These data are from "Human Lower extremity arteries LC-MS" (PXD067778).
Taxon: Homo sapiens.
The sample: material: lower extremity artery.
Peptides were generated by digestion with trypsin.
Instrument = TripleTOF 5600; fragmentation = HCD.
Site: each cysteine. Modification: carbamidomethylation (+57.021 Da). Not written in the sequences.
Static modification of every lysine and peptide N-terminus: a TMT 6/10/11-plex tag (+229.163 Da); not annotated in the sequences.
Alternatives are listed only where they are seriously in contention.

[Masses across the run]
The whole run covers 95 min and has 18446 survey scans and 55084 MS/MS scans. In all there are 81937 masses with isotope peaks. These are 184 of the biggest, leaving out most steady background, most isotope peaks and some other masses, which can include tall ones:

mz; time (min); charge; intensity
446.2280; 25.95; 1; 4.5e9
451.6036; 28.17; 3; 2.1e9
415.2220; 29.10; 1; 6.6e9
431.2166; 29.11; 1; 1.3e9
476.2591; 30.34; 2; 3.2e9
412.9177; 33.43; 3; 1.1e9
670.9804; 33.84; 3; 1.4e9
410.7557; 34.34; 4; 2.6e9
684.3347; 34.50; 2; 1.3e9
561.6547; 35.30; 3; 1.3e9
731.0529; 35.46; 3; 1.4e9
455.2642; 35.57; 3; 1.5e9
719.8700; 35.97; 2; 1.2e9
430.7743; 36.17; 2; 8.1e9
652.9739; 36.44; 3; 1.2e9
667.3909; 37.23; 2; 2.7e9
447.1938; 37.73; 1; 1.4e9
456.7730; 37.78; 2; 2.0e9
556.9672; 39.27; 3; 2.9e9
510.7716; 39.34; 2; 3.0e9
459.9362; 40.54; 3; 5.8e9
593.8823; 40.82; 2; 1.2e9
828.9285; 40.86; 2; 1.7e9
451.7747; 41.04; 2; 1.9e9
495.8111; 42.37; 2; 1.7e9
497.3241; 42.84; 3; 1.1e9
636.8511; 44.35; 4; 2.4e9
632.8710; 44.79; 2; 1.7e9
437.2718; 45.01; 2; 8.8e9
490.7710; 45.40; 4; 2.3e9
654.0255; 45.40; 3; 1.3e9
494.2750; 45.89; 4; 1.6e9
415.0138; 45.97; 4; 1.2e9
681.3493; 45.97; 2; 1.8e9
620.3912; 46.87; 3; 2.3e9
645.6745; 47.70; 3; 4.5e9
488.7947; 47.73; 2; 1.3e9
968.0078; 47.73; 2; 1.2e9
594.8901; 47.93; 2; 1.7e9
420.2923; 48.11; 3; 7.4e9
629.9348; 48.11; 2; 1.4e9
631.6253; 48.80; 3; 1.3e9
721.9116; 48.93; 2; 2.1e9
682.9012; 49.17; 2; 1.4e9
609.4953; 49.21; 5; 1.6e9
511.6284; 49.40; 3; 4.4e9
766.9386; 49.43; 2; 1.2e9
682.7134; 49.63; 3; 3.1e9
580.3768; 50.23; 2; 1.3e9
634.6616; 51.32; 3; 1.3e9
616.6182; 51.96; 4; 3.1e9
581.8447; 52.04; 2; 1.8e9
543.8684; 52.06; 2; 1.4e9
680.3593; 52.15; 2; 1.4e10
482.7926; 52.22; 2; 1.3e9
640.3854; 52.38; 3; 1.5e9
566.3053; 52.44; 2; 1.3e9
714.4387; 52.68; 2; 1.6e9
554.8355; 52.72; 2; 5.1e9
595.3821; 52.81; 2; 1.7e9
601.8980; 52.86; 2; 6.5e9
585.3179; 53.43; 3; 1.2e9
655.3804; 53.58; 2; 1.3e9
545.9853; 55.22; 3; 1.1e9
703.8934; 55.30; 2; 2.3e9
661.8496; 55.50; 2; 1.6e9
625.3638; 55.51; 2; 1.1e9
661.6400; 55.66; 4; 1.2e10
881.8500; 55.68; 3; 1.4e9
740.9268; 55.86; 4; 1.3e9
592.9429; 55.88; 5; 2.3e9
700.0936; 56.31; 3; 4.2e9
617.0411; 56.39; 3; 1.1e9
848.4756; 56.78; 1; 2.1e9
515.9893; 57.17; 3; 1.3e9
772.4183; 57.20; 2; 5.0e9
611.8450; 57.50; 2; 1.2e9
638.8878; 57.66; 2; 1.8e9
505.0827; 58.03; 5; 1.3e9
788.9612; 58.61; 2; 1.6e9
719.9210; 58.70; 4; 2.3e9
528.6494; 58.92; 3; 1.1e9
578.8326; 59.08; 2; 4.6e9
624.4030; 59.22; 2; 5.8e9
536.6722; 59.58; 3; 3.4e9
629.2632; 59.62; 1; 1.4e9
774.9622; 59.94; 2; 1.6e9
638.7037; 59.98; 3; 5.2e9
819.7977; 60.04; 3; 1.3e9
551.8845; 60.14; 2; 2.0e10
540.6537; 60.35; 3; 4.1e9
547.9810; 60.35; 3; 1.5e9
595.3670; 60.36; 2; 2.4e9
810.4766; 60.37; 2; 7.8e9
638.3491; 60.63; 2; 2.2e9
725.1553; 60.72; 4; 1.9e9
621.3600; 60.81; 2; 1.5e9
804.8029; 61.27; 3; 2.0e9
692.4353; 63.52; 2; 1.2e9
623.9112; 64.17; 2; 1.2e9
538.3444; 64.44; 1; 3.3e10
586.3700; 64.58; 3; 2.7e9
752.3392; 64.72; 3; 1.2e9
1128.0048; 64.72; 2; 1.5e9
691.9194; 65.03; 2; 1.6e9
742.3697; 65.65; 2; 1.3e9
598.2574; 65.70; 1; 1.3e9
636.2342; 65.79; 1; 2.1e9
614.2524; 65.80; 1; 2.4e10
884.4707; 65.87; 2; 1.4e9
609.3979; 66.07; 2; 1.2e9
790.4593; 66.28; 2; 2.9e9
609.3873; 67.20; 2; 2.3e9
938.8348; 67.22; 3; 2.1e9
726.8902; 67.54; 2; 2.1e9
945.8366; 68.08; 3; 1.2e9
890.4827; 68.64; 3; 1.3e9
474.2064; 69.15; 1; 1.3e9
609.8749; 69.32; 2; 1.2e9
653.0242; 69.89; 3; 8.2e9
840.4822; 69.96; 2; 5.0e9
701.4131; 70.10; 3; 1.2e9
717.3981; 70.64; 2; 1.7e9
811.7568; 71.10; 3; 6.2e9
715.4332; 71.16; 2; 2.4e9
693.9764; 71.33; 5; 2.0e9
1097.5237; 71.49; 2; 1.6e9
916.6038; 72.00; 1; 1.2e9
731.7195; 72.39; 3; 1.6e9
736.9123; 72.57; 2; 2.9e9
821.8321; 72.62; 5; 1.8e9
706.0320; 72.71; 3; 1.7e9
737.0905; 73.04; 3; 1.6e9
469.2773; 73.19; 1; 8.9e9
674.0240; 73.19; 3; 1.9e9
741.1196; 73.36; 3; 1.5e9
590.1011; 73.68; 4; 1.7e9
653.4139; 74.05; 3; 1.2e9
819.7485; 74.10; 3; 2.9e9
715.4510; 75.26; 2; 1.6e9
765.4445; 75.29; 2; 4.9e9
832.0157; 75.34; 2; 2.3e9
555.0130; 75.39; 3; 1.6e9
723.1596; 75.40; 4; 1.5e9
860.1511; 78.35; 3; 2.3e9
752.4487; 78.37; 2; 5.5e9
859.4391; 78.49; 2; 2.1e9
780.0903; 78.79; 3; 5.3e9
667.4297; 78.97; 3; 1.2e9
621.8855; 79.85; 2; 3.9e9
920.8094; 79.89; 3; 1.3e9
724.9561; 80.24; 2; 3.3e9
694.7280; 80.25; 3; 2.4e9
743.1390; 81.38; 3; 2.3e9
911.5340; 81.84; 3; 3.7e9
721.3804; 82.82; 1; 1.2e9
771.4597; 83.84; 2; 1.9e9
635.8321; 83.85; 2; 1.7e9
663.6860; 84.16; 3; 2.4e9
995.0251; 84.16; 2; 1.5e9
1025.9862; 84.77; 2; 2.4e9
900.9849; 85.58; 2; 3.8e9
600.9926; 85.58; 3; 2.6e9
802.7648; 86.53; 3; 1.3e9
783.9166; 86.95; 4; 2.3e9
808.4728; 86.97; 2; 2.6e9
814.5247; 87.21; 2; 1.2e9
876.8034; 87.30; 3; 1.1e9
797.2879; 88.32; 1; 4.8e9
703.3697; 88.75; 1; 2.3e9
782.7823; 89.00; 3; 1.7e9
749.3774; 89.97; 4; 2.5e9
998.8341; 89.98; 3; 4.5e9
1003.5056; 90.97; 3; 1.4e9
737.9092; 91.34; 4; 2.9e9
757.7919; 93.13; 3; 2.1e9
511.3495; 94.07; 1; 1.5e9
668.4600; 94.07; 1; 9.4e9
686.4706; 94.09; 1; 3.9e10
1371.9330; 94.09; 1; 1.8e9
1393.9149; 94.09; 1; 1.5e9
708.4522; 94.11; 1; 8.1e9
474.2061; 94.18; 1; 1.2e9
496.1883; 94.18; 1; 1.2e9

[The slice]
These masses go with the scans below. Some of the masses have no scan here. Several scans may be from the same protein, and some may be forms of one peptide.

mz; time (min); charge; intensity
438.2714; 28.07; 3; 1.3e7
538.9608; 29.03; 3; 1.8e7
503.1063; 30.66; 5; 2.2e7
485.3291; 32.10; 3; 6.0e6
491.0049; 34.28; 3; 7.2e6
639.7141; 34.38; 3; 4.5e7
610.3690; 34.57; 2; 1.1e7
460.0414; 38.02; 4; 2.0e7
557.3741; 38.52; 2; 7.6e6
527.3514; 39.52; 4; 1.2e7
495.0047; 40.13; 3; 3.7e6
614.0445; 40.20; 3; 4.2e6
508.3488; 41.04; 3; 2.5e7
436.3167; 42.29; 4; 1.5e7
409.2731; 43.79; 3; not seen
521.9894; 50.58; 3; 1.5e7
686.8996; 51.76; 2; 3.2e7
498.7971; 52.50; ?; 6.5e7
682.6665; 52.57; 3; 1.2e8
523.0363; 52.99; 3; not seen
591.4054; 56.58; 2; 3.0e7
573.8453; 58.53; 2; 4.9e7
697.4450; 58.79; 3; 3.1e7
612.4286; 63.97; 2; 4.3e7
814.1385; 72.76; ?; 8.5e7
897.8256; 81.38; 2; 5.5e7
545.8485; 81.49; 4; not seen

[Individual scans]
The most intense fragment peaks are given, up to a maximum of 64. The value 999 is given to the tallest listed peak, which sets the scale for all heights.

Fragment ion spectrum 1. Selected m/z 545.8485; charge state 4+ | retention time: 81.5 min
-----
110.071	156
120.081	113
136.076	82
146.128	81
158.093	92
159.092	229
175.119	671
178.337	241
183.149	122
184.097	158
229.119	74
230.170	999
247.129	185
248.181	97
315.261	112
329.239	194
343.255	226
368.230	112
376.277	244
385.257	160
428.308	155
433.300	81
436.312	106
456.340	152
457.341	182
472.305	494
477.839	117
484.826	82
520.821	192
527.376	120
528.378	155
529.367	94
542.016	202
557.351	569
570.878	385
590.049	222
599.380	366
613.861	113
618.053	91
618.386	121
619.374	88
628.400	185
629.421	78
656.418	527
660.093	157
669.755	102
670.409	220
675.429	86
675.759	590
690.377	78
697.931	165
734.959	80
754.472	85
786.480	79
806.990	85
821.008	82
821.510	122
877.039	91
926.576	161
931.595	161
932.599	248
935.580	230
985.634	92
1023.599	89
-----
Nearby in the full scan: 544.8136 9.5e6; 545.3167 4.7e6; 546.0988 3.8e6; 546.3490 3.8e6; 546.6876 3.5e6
Candidate: VVEVIRDWLVKPIR
Posterior probability: 99%
Close rivals: none
Peaks accounted for: cleaved tag = 230.170, y1 = 175.119, b3 = 557.351, b4 = 656.418, y7++ = 570.878, b11+++ = 599.380, immonium W = 159.092, b9++ = 670.409, y11+++ = 542.016, b1 = 329.239, b7++ = 520.821, y9-NH3++ = 697.931, y13++ = 926.576, y3 = 385.257, b2 = 428.308, y13+++ M+1 = 618.386, y6++ = 477.839, b8++ = 613.861, y3-NH3 = 368.230, y1-NH3 = 158.093, y12++ = 877.039, y13+++ = 618.053, b7-NH3 = 1023.599, y10-NH3++ = 754.472, internal VE = 229.119

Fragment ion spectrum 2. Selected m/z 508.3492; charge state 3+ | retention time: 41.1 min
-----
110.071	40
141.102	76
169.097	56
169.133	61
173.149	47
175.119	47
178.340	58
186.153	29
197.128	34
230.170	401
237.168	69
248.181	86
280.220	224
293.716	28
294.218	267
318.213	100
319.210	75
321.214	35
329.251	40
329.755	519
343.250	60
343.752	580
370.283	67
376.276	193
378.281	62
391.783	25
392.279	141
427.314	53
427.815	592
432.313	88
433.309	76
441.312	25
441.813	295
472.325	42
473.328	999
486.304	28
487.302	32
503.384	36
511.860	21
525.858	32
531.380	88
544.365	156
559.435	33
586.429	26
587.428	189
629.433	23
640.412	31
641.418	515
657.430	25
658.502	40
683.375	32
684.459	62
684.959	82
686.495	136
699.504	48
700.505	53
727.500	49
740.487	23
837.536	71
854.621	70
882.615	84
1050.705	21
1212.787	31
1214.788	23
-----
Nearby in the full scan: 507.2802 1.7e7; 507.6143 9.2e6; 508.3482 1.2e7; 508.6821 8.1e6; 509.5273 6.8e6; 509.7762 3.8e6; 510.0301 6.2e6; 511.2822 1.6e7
Candidate: KVPVPAPK
Posterior probability: 99%
Close rivals: none
Peaks accounted for: y2 = 473.328, b2++ = 343.752, y4 = 641.418, cleaved tag = 230.170, b4++ = 441.813, b1++ = 294.218, y1 = 376.276, b1 = 587.428, y3 = 544.365, b3++ = 392.279, b2 = 686.495, b4 = 882.615, internal PA-CO = 141.102, y6 = 837.536, a4 = 854.621, y2++ = 237.168, internal VP-CO = 169.133, internal PA = 169.097, a2 = 658.502, y4++ = 321.214, internal VP = 197.128, a1 = 559.435, b6++ = 525.858, y5 = 740.487, b6 = 1050.705

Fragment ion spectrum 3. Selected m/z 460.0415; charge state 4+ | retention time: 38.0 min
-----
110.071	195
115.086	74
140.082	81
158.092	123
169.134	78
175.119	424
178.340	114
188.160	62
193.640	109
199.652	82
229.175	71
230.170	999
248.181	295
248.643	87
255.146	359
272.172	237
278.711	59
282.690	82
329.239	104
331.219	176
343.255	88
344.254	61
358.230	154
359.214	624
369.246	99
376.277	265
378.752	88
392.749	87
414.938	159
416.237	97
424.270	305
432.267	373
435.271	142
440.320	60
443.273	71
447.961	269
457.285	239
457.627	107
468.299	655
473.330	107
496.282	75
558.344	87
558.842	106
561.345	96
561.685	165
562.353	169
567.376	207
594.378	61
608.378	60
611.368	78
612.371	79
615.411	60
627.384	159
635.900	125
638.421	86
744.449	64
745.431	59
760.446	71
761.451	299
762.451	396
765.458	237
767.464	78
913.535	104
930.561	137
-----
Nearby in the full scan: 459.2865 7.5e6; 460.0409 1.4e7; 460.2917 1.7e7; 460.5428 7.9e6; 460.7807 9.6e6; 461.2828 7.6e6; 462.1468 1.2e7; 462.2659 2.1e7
Candidate: RVVAEEKVPVPR
Posterior probability: 99%
Close rivals: none
Peaks accounted for: cleaved tag = 230.170, y4 = 468.299, y1 = 175.119, y2-NH3 = 255.146, b7+++ = 424.270, y2 = 272.172, b3-NH3 = 567.376, y9++ = 627.384, b7++ = 635.900, y1-NH3 = 158.092, b1++ = 193.640, b6 = 913.535, b5++ = 392.749, b4-NH3 = 638.421, b5-NH3 = 767.464

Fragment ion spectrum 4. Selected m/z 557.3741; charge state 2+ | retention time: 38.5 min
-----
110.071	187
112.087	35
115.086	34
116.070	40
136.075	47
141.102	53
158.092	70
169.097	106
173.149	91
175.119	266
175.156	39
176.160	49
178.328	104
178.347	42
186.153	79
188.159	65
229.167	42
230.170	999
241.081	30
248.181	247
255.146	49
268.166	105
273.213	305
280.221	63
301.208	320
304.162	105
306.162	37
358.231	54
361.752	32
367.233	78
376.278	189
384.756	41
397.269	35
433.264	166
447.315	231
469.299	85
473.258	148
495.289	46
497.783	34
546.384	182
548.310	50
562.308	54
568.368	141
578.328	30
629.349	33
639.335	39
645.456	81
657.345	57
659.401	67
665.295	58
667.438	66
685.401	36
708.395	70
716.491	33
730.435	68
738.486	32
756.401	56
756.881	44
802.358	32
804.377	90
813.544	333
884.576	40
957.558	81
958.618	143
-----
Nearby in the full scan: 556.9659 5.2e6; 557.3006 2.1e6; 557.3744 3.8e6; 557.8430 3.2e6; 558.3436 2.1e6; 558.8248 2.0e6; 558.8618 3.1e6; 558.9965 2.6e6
Candidate: APAVVAK
Posterior probability: 99%
Close rivals: none
Peaks accounted for: cleaved tag = 230.170, y6 = 813.544, b1 = 301.208, a1 = 273.213, y2 = 447.315, y1 = 376.278, y3 = 546.384, b4 = 568.368, internal PAV = 268.166, b3 = 469.299, y4 = 645.456, internal PAVV = 367.233, b5 = 667.438, y5 = 716.491

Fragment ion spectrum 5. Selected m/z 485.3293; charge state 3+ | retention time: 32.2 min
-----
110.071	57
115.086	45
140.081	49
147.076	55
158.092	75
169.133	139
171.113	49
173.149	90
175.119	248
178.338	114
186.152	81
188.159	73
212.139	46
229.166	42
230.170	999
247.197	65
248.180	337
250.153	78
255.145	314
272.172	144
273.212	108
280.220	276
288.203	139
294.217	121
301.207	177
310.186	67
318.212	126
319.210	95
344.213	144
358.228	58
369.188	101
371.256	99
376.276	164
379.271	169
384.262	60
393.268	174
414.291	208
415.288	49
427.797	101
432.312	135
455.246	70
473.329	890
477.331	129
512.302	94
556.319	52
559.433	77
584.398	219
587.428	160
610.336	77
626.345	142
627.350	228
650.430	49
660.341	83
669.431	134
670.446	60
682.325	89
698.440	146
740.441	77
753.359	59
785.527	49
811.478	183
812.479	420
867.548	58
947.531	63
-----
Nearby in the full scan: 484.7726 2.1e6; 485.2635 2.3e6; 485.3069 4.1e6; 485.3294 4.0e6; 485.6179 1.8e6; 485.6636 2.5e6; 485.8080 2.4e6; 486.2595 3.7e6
Candidate: KPTPVPK
Posterior probability: 90%
Close rivals: none
Peaks accounted for: cleaved tag = 230.170, y2 = 473.329, b3++ = 393.268, y1 = 376.276, b1 = 587.428, b1++ = 294.217, a1 = 559.433, b3-H2O++ = 384.262, y6 = 867.548, b3 = 785.527

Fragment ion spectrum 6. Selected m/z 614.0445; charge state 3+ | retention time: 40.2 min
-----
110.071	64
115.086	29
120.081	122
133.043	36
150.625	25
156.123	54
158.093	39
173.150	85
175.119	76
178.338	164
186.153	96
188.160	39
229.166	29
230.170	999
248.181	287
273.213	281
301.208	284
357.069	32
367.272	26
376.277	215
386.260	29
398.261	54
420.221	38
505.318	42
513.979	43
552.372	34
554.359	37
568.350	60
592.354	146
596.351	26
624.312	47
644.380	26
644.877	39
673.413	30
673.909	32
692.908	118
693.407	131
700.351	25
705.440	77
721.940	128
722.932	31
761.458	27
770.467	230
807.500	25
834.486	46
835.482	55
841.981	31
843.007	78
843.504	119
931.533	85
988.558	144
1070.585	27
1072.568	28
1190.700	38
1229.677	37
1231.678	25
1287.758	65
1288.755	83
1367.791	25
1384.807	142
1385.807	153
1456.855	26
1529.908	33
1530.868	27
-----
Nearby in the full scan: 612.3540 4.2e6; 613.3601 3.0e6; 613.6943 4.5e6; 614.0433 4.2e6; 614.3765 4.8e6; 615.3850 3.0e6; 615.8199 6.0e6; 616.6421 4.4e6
Candidate: APPKGPEISEK
Posterior probability: 99%
Close rivals: none
Peaks accounted for: cleaved tag = 230.170, b1 = 301.208, a1 = 273.213, y10++ = 770.467, y1 = 376.277, y3 = 592.354, y7 = 988.558, y9++ = 721.940, y6 = 931.533, y4 = 705.440, b7++ = 568.350, b2 = 398.261, y5 = 834.486, y10+++ = 513.979, y2 = 505.318, internal PPK = 552.372, y8++ M+1 = 673.909, y8++ = 673.413, y10-H2O++ = 761.458

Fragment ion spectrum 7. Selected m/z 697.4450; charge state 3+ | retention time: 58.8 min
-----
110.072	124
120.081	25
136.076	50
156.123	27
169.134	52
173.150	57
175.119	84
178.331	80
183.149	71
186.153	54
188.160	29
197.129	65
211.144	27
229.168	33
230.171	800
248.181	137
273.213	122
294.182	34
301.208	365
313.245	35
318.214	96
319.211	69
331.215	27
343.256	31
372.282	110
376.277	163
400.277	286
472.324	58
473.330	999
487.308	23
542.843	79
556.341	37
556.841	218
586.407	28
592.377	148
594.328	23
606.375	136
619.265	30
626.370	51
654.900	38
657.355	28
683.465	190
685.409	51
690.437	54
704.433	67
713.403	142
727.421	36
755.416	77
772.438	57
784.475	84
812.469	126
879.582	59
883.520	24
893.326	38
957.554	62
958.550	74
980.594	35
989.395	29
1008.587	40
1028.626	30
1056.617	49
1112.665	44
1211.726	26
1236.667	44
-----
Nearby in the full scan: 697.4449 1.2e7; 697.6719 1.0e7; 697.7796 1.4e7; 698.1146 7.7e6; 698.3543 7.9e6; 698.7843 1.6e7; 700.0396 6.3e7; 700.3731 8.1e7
Candidate: AVPEEKVPVPIPK
Posterior probability: 99%
Close rivals: none
Peaks accounted for: y2 = 473.330, cleaved tag = 230.171, b1 = 301.208, b2 = 400.277, b6++ = 556.841, y4 = 683.465, y1 = 376.277, internal PEEK = 713.403, b7++ = 606.375, internal PEEKV = 812.469, a1 = 273.213, a2 = 372.282, b5 = 755.416, internal PI-CO = 183.149, b9++ = 704.433, internal VP = 197.129, y6 = 879.582, internal VP-CO = 169.134, b4 = 626.370, b6 = 1112.665, b8++ = 654.900, a5 = 727.421, internal PVP = 294.182, y3 = 586.407, internal PI = 211.144, b7 = 1211.726, internal EK = 487.308

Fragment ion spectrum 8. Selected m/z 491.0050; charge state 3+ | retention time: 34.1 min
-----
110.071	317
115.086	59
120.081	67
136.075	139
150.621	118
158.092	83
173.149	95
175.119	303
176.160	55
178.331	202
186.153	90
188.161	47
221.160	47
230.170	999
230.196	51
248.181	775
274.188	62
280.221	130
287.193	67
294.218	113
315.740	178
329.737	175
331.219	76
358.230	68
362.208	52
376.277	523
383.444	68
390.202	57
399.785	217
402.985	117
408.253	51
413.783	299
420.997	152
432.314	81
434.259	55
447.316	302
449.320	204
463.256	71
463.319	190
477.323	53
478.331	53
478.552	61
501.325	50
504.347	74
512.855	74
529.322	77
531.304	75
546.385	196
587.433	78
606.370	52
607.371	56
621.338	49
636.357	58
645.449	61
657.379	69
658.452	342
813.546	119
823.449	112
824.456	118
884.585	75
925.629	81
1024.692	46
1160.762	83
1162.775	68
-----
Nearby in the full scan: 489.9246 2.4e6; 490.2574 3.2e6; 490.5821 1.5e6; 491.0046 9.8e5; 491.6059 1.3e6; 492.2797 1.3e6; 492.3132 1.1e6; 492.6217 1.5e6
Compared with scan 4, the neutral mass is about 357.26 Da heavier. The peaks in common include that scan's y1, y2, y3, y4 and y6. Shifted by that mass: that scan's b4 to 925.629 (b5 here), b5 to 1024.692 (b6 here).
Candidate: KAPAVVAK
Posterior probability: 99%
Close rivals: none
Peaks accounted for: cleaved tag = 230.170, y1 = 376.277, y2 = 447.316, b4++ = 413.783, y3 = 546.385, b5++ = 463.319, b2++ = 329.737, y6 = 813.546, b1++ = 294.218, b5 = 925.629, b1 = 587.433, y7 = 884.585, b6++ = 512.855, b6-NH3++ = 504.347, y4 = 645.449, b6 = 1024.692

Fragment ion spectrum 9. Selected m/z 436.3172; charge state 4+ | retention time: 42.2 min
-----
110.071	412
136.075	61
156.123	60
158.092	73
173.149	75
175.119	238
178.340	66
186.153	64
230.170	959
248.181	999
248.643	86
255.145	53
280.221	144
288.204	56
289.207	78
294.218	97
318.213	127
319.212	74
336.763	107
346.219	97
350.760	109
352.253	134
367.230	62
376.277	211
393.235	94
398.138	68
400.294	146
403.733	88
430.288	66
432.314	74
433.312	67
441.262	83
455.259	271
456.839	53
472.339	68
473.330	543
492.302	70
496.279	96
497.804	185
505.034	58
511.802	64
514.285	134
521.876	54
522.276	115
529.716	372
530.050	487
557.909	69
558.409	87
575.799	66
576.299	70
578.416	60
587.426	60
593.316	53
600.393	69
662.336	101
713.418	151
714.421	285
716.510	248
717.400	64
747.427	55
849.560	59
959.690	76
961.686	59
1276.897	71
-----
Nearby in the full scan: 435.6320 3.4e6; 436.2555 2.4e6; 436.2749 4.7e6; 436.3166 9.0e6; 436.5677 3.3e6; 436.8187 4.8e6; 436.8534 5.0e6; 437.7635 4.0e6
Candidate: KIVLKPK
Posterior probability: 90%
Close rivals: none
Peaks accounted for: cleaved tag = 230.170, y2 = 473.330, y1 = 376.277, b3++ = 400.294, b2++ = 350.760, b1++ = 294.218, y4++ = 472.339, y6++ = 578.416, b1 = 587.426, y5++ = 521.876, b4++ = 456.839

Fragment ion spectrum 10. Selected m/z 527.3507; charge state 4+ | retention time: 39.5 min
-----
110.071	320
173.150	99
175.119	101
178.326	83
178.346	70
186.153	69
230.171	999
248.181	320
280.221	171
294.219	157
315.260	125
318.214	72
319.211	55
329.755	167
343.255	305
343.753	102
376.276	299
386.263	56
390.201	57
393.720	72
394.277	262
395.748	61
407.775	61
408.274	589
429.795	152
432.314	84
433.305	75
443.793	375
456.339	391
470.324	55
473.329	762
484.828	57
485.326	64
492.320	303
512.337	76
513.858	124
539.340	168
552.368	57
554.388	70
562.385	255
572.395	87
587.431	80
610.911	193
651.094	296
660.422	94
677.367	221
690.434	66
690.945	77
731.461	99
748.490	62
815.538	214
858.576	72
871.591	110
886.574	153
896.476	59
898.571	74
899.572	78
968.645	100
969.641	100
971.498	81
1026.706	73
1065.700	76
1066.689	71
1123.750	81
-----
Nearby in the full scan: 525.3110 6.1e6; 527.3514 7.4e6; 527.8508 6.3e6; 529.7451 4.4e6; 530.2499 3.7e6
Candidate: KVEAPPPKVPK
Posterior probability: 99%
Close rivals: none
Peaks accounted for: cleaved tag = 230.171, y2 = 473.329, b3++ = 408.274, b4++ = 443.793, b5++ = 492.320, y1 = 376.276, y6++ = 562.385, b3 = 815.538, y7++ = 610.911, b1++ = 294.219, b4 = 886.574, y5++ = 513.858, b2++ = 343.753, y3 = 572.395, b1 = 587.431, b8+++ = 512.337, y5 = 1026.706, y3-H2O = 554.388, internal PPPKV = 748.490, internal PPK = 552.368

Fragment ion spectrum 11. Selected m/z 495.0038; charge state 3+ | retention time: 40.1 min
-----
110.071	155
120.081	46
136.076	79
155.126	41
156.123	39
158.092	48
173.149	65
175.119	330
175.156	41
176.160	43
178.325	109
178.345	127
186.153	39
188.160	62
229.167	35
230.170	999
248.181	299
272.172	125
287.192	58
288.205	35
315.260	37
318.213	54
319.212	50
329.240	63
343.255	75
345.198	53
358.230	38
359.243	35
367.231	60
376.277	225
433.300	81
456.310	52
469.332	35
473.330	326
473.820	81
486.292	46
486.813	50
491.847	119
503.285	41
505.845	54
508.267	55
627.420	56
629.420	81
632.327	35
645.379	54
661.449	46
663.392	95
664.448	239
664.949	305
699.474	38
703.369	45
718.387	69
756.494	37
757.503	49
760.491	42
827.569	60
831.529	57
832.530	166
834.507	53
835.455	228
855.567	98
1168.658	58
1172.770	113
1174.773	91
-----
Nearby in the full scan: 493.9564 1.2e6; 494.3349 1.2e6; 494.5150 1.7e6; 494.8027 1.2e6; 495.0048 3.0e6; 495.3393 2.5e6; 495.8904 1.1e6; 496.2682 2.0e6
Candidate: GPIKGVPK
Posterior probability: 90%
Close rivals: none
Peaks accounted for: cleaved tag = 230.170, y2 = 473.330, y1 = 376.277, y4 = 629.420, b1 = 287.192, b6++ = 505.845, b5++ = 456.310, a3 = 469.332

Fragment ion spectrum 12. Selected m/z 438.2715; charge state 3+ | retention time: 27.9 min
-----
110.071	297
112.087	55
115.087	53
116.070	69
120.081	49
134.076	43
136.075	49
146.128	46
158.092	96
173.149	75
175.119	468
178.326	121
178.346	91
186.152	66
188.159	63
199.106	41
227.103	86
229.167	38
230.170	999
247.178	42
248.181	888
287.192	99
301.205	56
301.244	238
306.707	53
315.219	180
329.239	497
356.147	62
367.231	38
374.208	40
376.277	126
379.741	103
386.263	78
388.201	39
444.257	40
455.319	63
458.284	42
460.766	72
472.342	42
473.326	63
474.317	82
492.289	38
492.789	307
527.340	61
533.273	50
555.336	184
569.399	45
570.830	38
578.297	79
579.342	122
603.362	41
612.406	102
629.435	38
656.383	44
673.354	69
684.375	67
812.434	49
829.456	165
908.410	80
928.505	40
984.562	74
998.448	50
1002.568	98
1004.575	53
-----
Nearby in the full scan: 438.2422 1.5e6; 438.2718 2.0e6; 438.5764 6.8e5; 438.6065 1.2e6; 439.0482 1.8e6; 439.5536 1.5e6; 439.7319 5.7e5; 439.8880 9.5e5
Candidate: VPEEPKR
Posterior probability: 98%
Close rivals: none
Peaks accounted for: cleaved tag = 230.170, b1 = 329.239, y1 = 175.119, y6++ = 492.789, a1 = 301.244, b3 = 555.336, y3++ = 315.219, y4++ = 379.741, y3-NH3 = 612.406, y1-NH3 = 158.092, y6 = 984.562, b4 = 684.375, internal PEE = 356.147, a3 = 527.340, immonium R-NH3 = 112.087, y3-NH3++ = 306.707, a4 = 656.383, y5++ = 444.257, y3 = 629.435

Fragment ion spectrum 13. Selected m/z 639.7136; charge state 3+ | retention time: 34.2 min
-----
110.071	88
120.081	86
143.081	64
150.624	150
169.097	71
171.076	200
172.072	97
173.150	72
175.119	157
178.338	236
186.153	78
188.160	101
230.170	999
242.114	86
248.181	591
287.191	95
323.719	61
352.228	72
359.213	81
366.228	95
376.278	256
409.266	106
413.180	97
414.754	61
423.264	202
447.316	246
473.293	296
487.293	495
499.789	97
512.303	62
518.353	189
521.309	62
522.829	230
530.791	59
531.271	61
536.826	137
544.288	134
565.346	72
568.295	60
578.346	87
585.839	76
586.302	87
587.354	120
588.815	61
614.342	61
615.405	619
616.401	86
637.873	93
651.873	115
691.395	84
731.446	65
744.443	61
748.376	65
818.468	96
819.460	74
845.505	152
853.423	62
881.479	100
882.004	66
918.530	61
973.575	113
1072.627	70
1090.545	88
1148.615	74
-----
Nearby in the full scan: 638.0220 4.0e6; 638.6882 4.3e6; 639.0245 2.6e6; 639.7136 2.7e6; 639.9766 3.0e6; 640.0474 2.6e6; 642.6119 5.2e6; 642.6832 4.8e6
Candidate: EKEQVTEPAAK
Posterior probability: 99%
Close rivals: none
Peaks accounted for: cleaved tag = 230.170, y4 = 615.405, b4++ = 487.293, y1 = 376.278, y2 = 447.316, b3++ = 423.264, y3 = 518.353, b5++ = 536.826, b6++ = 587.354, b7++ = 651.873, b4 = 973.575, b6-H2O++ = 578.346, b8-H2O++ = 691.395, b1 = 359.213, b3-NH3++ = 414.754, y5 = 744.443

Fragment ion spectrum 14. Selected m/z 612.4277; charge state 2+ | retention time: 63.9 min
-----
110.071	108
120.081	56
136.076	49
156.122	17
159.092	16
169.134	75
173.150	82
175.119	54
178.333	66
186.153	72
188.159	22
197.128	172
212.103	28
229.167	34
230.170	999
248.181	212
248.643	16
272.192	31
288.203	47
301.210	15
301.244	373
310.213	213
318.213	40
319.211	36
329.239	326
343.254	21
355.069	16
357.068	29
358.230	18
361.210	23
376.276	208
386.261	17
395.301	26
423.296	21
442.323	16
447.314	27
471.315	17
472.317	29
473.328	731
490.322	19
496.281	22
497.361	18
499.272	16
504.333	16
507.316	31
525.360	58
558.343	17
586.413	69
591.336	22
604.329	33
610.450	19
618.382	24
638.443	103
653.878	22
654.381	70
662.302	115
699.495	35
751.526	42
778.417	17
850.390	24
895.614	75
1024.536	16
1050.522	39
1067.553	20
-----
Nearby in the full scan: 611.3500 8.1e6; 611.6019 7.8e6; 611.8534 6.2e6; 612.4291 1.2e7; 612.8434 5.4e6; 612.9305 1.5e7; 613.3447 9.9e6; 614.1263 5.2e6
Candidate: VPVLIPK
Posterior probability: 99%
Close rivals: none
Peaks accounted for: cleaved tag = 230.170, y2 = 473.328, a1 = 301.244, b1 = 329.239, internal PVL = 310.213, y1 = 376.276, b4 = 638.443, y6 = 895.614, y3 = 586.413, b3 = 525.360, b5 = 751.526, y4 = 699.495, internal PVLI = 423.296, a4 = 610.450, a3 = 497.361

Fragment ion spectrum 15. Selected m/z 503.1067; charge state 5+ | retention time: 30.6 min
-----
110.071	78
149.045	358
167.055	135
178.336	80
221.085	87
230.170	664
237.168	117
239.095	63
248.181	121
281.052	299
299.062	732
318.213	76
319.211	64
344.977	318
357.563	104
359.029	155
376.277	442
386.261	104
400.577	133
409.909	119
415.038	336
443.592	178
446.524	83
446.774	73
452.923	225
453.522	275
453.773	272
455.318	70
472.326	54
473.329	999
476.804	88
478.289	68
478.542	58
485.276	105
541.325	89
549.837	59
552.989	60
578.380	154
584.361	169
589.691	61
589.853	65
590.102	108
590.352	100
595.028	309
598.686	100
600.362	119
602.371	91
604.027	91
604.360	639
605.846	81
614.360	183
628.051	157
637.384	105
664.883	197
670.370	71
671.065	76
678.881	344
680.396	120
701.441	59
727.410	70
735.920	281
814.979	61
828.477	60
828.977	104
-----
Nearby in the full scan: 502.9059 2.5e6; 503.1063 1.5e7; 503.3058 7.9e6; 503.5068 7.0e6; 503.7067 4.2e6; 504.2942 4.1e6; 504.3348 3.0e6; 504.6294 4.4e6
Candidate: KRPEEEEPKVEPK
Posterior probability: 99%
Close rivals: none
Peaks accounted for: y2 = 473.329, cleaved tag = 230.170, b9+++ = 604.360, y1 = 376.277, b7++ = 678.881, b7+++ = 452.923, b6++ = 614.360, y3-H2O = 584.361, y6++ = 578.380, b11+++ = 680.396, b6+++ = 409.909, y2++ = 237.168, b10+++ = 637.384, b8+++ = 485.276, y3 = 602.371, b5-NH3++ = 541.325, b4-NH3++ = 476.804, b6-NH3++ = 605.846, b7-NH3++ = 670.370, y2-H2O = 455.318, b8++ = 727.410, y4 = 701.441, b5++ = 549.837

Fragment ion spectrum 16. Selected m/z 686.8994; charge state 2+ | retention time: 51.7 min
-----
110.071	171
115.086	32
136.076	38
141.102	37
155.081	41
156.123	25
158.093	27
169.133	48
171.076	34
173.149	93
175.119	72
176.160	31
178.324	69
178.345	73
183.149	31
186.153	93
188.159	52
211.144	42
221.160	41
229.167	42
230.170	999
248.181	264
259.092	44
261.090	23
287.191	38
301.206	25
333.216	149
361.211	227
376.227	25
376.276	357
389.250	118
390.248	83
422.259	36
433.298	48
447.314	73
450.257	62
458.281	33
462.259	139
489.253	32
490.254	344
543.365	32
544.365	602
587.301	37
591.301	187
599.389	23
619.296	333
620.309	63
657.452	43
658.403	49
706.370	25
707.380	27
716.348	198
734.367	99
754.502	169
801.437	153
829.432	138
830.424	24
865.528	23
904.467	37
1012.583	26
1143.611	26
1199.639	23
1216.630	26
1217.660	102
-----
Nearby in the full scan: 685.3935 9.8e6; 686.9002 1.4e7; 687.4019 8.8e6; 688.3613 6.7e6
Candidate: MEEPLPAK
Posterior probability: 99%
Close rivals: none
Peaks accounted for: cleaved tag = 230.170, y3 = 544.365, y1 = 376.276, b2 = 490.254, b3 = 619.296, b1 = 361.211, b4 = 716.348, a3 = 591.301, y5 = 754.502, a5 = 801.437, a1 = 333.216, a2 = 462.259, b5 = 829.432, y2 = 447.314, internal EE = 259.092, y4 = 657.452, internal PL = 211.144, internal PL-CO = 183.149, y7 = 1012.583, y6-H2O = 865.528

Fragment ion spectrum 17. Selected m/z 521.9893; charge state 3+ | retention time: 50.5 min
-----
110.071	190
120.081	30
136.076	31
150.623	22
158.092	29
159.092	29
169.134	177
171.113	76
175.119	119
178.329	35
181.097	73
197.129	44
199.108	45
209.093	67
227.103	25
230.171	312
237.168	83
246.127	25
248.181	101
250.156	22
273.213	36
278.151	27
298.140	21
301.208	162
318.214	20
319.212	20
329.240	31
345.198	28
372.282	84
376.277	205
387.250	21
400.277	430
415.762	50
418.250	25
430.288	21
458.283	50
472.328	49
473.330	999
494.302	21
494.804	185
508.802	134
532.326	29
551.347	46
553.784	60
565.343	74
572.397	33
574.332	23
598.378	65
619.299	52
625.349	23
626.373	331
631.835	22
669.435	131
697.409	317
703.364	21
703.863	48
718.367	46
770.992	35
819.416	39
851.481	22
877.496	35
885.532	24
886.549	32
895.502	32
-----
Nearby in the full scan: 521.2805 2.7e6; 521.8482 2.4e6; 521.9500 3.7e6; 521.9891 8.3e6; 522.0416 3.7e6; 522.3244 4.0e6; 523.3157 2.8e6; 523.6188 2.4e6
Candidate: AVPEAPTPVPK
Posterior probability: 99%
Close rivals: none
Peaks accounted for: y2 = 473.330, b2 = 400.277, b4 = 626.373, b5 = 697.409, cleaved tag = 230.171, y1 = 376.277, internal VP-CO = 169.134, b1 = 301.208, a2 = 372.282, y2++ = 237.168, internal PT-CO = 171.113, internal PT-H2O = 181.097, internal PE-H2O = 209.093, a4 = 598.378, internal PT = 199.108, internal VP = 197.129, a1 = 273.213, b7-H2O = 877.496, y3 = 572.397, b7 = 895.502, internal PE = 227.103, y9-NH3++ = 574.332, internal PEA = 298.140

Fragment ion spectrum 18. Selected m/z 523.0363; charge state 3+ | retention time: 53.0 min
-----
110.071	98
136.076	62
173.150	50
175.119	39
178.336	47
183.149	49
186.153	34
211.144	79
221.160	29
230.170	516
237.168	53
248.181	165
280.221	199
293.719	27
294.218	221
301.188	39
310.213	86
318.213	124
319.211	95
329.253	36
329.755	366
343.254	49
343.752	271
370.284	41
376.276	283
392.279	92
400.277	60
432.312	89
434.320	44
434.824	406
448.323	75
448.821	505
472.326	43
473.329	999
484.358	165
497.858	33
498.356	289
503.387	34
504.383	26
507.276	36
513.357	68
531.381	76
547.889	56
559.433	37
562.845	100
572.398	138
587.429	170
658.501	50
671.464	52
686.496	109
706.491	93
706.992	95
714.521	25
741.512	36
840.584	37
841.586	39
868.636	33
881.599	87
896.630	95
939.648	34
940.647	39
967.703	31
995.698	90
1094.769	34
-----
Candidate: KVPLVVPK
Posterior probability: 99%
Close rivals: none
Peaks accounted for: y2 = 473.329, cleaved tag = 230.170, b4++ = 448.821, b5++ = 498.356, y1 = 376.276, b2++ = 343.752, b1++ = 294.218, b1 = 587.429, y3 = 572.398, b2 = 686.496, b4 = 896.630, b3++ = 392.279, b5 = 995.698, y6 = 881.599, internal VPL = 310.213, internal PL = 211.144, b6++ = 547.889, y2++ = 237.168, y4 = 671.464, a2 = 658.501, internal PL-CO = 183.149, a1 = 559.433, b6 = 1094.769, a4 = 868.636, a5 = 967.703

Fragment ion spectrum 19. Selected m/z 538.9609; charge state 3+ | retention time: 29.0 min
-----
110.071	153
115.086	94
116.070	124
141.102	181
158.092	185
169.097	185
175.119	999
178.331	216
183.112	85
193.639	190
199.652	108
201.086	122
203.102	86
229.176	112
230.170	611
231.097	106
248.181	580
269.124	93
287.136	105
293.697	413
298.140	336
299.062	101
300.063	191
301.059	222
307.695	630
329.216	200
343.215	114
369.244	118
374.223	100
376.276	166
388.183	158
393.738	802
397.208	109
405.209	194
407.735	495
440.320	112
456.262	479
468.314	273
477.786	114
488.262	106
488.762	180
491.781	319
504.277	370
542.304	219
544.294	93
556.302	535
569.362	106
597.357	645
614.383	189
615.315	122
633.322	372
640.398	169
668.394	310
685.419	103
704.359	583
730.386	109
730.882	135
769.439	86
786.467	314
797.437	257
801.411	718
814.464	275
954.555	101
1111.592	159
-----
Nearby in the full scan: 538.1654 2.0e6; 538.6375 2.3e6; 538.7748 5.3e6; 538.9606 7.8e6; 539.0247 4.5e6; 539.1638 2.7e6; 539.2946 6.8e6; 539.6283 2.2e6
Candidate: RVEAEPAEVTER
Posterior probability: 99%
Close rivals: none
Peaks accounted for: y1 = 175.119, y7 = 801.411, b3-NH3 = 597.357, b3++ = 307.695, cleaved tag = 230.170, y6 = 704.359, b8++ = 556.302, b5++ = 407.735, b6++ = 456.262, y5 = 633.322, y4 = 504.277, internal AEP = 298.140, b7++ = 491.781, a5 = 786.467, b4-NH3 = 668.394, b5 = 814.464, b2-NH3 = 468.314, b5-NH3 = 797.437, y3 = 405.209, b1++ = 193.639, b3 = 614.383, y1-NH3 = 158.092, internal PA = 169.097, internal PA-CO = 141.102, b8 = 1111.592, y3-NH3 = 388.183, internal EA = 201.086, b4++ = 343.215, internal PAEV = 397.208, internal TE = 231.097, y2-NH3 = 287.136, b4 = 685.419, internal TE-CO = 203.102

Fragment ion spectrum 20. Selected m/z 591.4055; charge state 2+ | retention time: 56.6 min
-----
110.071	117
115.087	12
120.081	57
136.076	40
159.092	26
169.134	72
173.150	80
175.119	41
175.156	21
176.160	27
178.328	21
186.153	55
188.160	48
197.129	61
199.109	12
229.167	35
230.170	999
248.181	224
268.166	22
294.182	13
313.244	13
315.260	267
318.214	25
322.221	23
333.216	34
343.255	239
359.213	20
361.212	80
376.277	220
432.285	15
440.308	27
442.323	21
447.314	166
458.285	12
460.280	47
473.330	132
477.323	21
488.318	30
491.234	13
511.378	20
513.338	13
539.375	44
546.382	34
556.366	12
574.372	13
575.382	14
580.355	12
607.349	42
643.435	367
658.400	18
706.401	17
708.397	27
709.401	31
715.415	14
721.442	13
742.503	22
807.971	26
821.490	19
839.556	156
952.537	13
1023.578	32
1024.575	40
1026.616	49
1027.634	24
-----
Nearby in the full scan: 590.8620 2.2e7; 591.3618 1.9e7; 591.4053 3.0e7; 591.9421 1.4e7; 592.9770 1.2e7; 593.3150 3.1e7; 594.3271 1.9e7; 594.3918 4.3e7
Candidate: IPVPVAK
Posterior probability: 99%
Close rivals: none
Peaks accounted for: cleaved tag = 230.170, y4 = 643.435, a1 = 315.260, b1 = 343.255, y1 = 376.277, y2 = 447.314, y6 = 839.556, b3 = 539.375, y3 = 546.382, b2 = 440.308, y4++ = 322.221, internal PVA = 268.166, y5 = 742.503, a3 = 511.378, internal PVP = 294.182

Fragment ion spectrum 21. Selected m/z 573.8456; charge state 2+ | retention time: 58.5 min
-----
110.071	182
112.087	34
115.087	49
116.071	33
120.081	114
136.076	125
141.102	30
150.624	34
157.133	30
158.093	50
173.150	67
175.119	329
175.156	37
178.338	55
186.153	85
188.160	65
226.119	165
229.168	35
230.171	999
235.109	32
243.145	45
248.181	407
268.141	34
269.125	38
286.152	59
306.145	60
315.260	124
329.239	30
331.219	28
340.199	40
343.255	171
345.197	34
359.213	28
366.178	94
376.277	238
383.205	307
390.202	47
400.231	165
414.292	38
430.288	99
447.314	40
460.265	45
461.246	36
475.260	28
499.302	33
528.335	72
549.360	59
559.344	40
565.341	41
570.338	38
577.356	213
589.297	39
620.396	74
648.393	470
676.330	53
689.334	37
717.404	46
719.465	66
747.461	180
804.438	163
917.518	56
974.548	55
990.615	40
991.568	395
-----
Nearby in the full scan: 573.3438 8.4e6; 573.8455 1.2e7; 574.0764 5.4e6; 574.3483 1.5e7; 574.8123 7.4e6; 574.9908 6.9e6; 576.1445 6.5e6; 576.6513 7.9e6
Candidate: LSFAVPQR
Posterior probability: 99%
Close rivals: none
Peaks accounted for: cleaved tag = 230.171, b4 = 648.393, y1 = 175.119, y3-NH3 = 383.205, b3 = 577.356, b5 = 747.461, b1 = 343.255, y3 = 400.231, y7 = 804.438, a1 = 315.260, immonium F = 120.081, b2 = 430.288, a4 = 620.396, a5 = 719.465, internal SFA = 306.145, a3 = 549.360, y2-NH3 = 286.152, y1-NH3 = 158.093, y6 = 717.404, b3-H2O = 559.344, y5 = 570.338, immonium R-NH3 = 112.087, y4 = 499.302

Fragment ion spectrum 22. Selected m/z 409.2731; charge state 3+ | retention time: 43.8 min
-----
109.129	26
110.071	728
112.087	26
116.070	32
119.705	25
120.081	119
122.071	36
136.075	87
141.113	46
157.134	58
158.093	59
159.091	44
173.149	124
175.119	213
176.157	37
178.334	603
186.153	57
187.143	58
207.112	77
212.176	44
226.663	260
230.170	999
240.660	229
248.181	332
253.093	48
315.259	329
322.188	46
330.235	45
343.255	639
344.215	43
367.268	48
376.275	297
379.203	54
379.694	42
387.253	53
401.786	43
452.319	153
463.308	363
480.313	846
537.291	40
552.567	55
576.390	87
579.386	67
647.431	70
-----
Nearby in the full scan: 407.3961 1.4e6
Candidate: IHVAISK
Posterior probability: 98%
Close rivals: none
Peaks accounted for: cleaved tag = 230.170, b2 = 480.313, immonium H = 110.071, b1 = 343.255, y2 = 463.308, a1 = 315.259, y1 = 376.275, b2++ = 240.660, a2 = 452.319, y3 = 576.390, y4 = 647.431, b3 = 579.386

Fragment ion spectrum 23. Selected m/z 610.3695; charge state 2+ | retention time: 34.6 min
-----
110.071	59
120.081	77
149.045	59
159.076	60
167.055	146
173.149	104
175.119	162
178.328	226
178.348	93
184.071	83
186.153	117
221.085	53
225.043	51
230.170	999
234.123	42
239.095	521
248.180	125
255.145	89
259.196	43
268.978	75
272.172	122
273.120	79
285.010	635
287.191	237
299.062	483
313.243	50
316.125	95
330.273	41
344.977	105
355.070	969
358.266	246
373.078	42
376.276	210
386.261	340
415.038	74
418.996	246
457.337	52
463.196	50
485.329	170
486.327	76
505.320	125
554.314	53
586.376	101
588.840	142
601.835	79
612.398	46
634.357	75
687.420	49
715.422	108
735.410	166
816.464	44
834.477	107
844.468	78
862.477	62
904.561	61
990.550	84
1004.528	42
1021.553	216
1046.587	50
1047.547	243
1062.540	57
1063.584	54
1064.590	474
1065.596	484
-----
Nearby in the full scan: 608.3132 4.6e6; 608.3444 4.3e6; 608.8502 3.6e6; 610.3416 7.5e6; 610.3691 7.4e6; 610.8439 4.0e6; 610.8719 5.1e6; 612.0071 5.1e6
Candidate: GVVTEEK
Posterior probability: 99%
Close rivals: none
Peaks accounted for: cleaved tag = 230.170, b2 = 386.261, a2 = 358.266, b1 = 287.191, y1 = 376.276, b3 = 485.329, y4 = 735.410, y2 = 505.320, b5 = 715.422, y5 = 834.477, b4 = 586.376, b6 = 844.468, y3 = 634.357, a3 = 457.337, a5 = 687.420, y5-H2O = 816.464, a1 = 259.196

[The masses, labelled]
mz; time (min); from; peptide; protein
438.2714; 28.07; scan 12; VPEEPKR; TTN
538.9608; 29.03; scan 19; RVEAEPAEVTER; TTN
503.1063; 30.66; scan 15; KRPEEEEPKVEPK; TTN
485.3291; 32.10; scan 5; KPTPVPK; TTN
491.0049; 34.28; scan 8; KAPAVVAK; TTN
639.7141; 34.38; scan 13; EKEQVTEPAAK; TTN
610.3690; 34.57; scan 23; GVVTEEK; TTN
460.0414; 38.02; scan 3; RVVAEEKVPVPR; TTN
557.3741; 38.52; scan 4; APAVVAK; TTN
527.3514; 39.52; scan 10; KVEAPPPKVPK; TTN
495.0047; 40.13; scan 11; GPIKGVPK; TTN
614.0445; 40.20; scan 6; APPKGPEISEK; TTN
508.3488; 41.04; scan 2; KVPVPAPK; TTN
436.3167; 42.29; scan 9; KIVLKPK; TTN
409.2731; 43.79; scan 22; IHVAISK; TTN
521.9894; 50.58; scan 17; AVPEAPTPVPK; TTN
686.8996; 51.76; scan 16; MEEPLPAK; TTN
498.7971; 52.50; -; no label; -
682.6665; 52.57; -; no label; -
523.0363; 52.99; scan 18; KVPLVVPK; TTN
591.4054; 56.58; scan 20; IPVPVAK; TTN
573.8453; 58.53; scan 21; LSFAVPQR; TTN
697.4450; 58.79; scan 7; AVPEEKVPVPIPK; TTN
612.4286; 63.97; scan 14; VPVLIPK; TTN
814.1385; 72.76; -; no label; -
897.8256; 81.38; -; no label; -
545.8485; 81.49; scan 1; VVEVIRDWLVKPIR; TTN

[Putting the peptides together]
- Scans 1, 2, 3, 4, 5, 6, 7, 8, 9, 10, 11, 12, 13, 14, 15, 16, 17, 18, 19, 20, 21, 22 and 23: 23 peptides of Titin (TTN, Q8WZ42). These scans cover residues 10201-10207, 10284-10290, 10305-10311, 10401-10408, 10473-10484, 10488-10494, 10555-10562, 10591-10597, 10745-10757, 10786-10796, 10803-10814, 10916-10922, 10971-10978, 11000-11017, 11203-11213, 11365-11375, 11632-11639, 11660-11667, 11882-11894, 11998-12005 and 12227-12240 of its 34350 residues.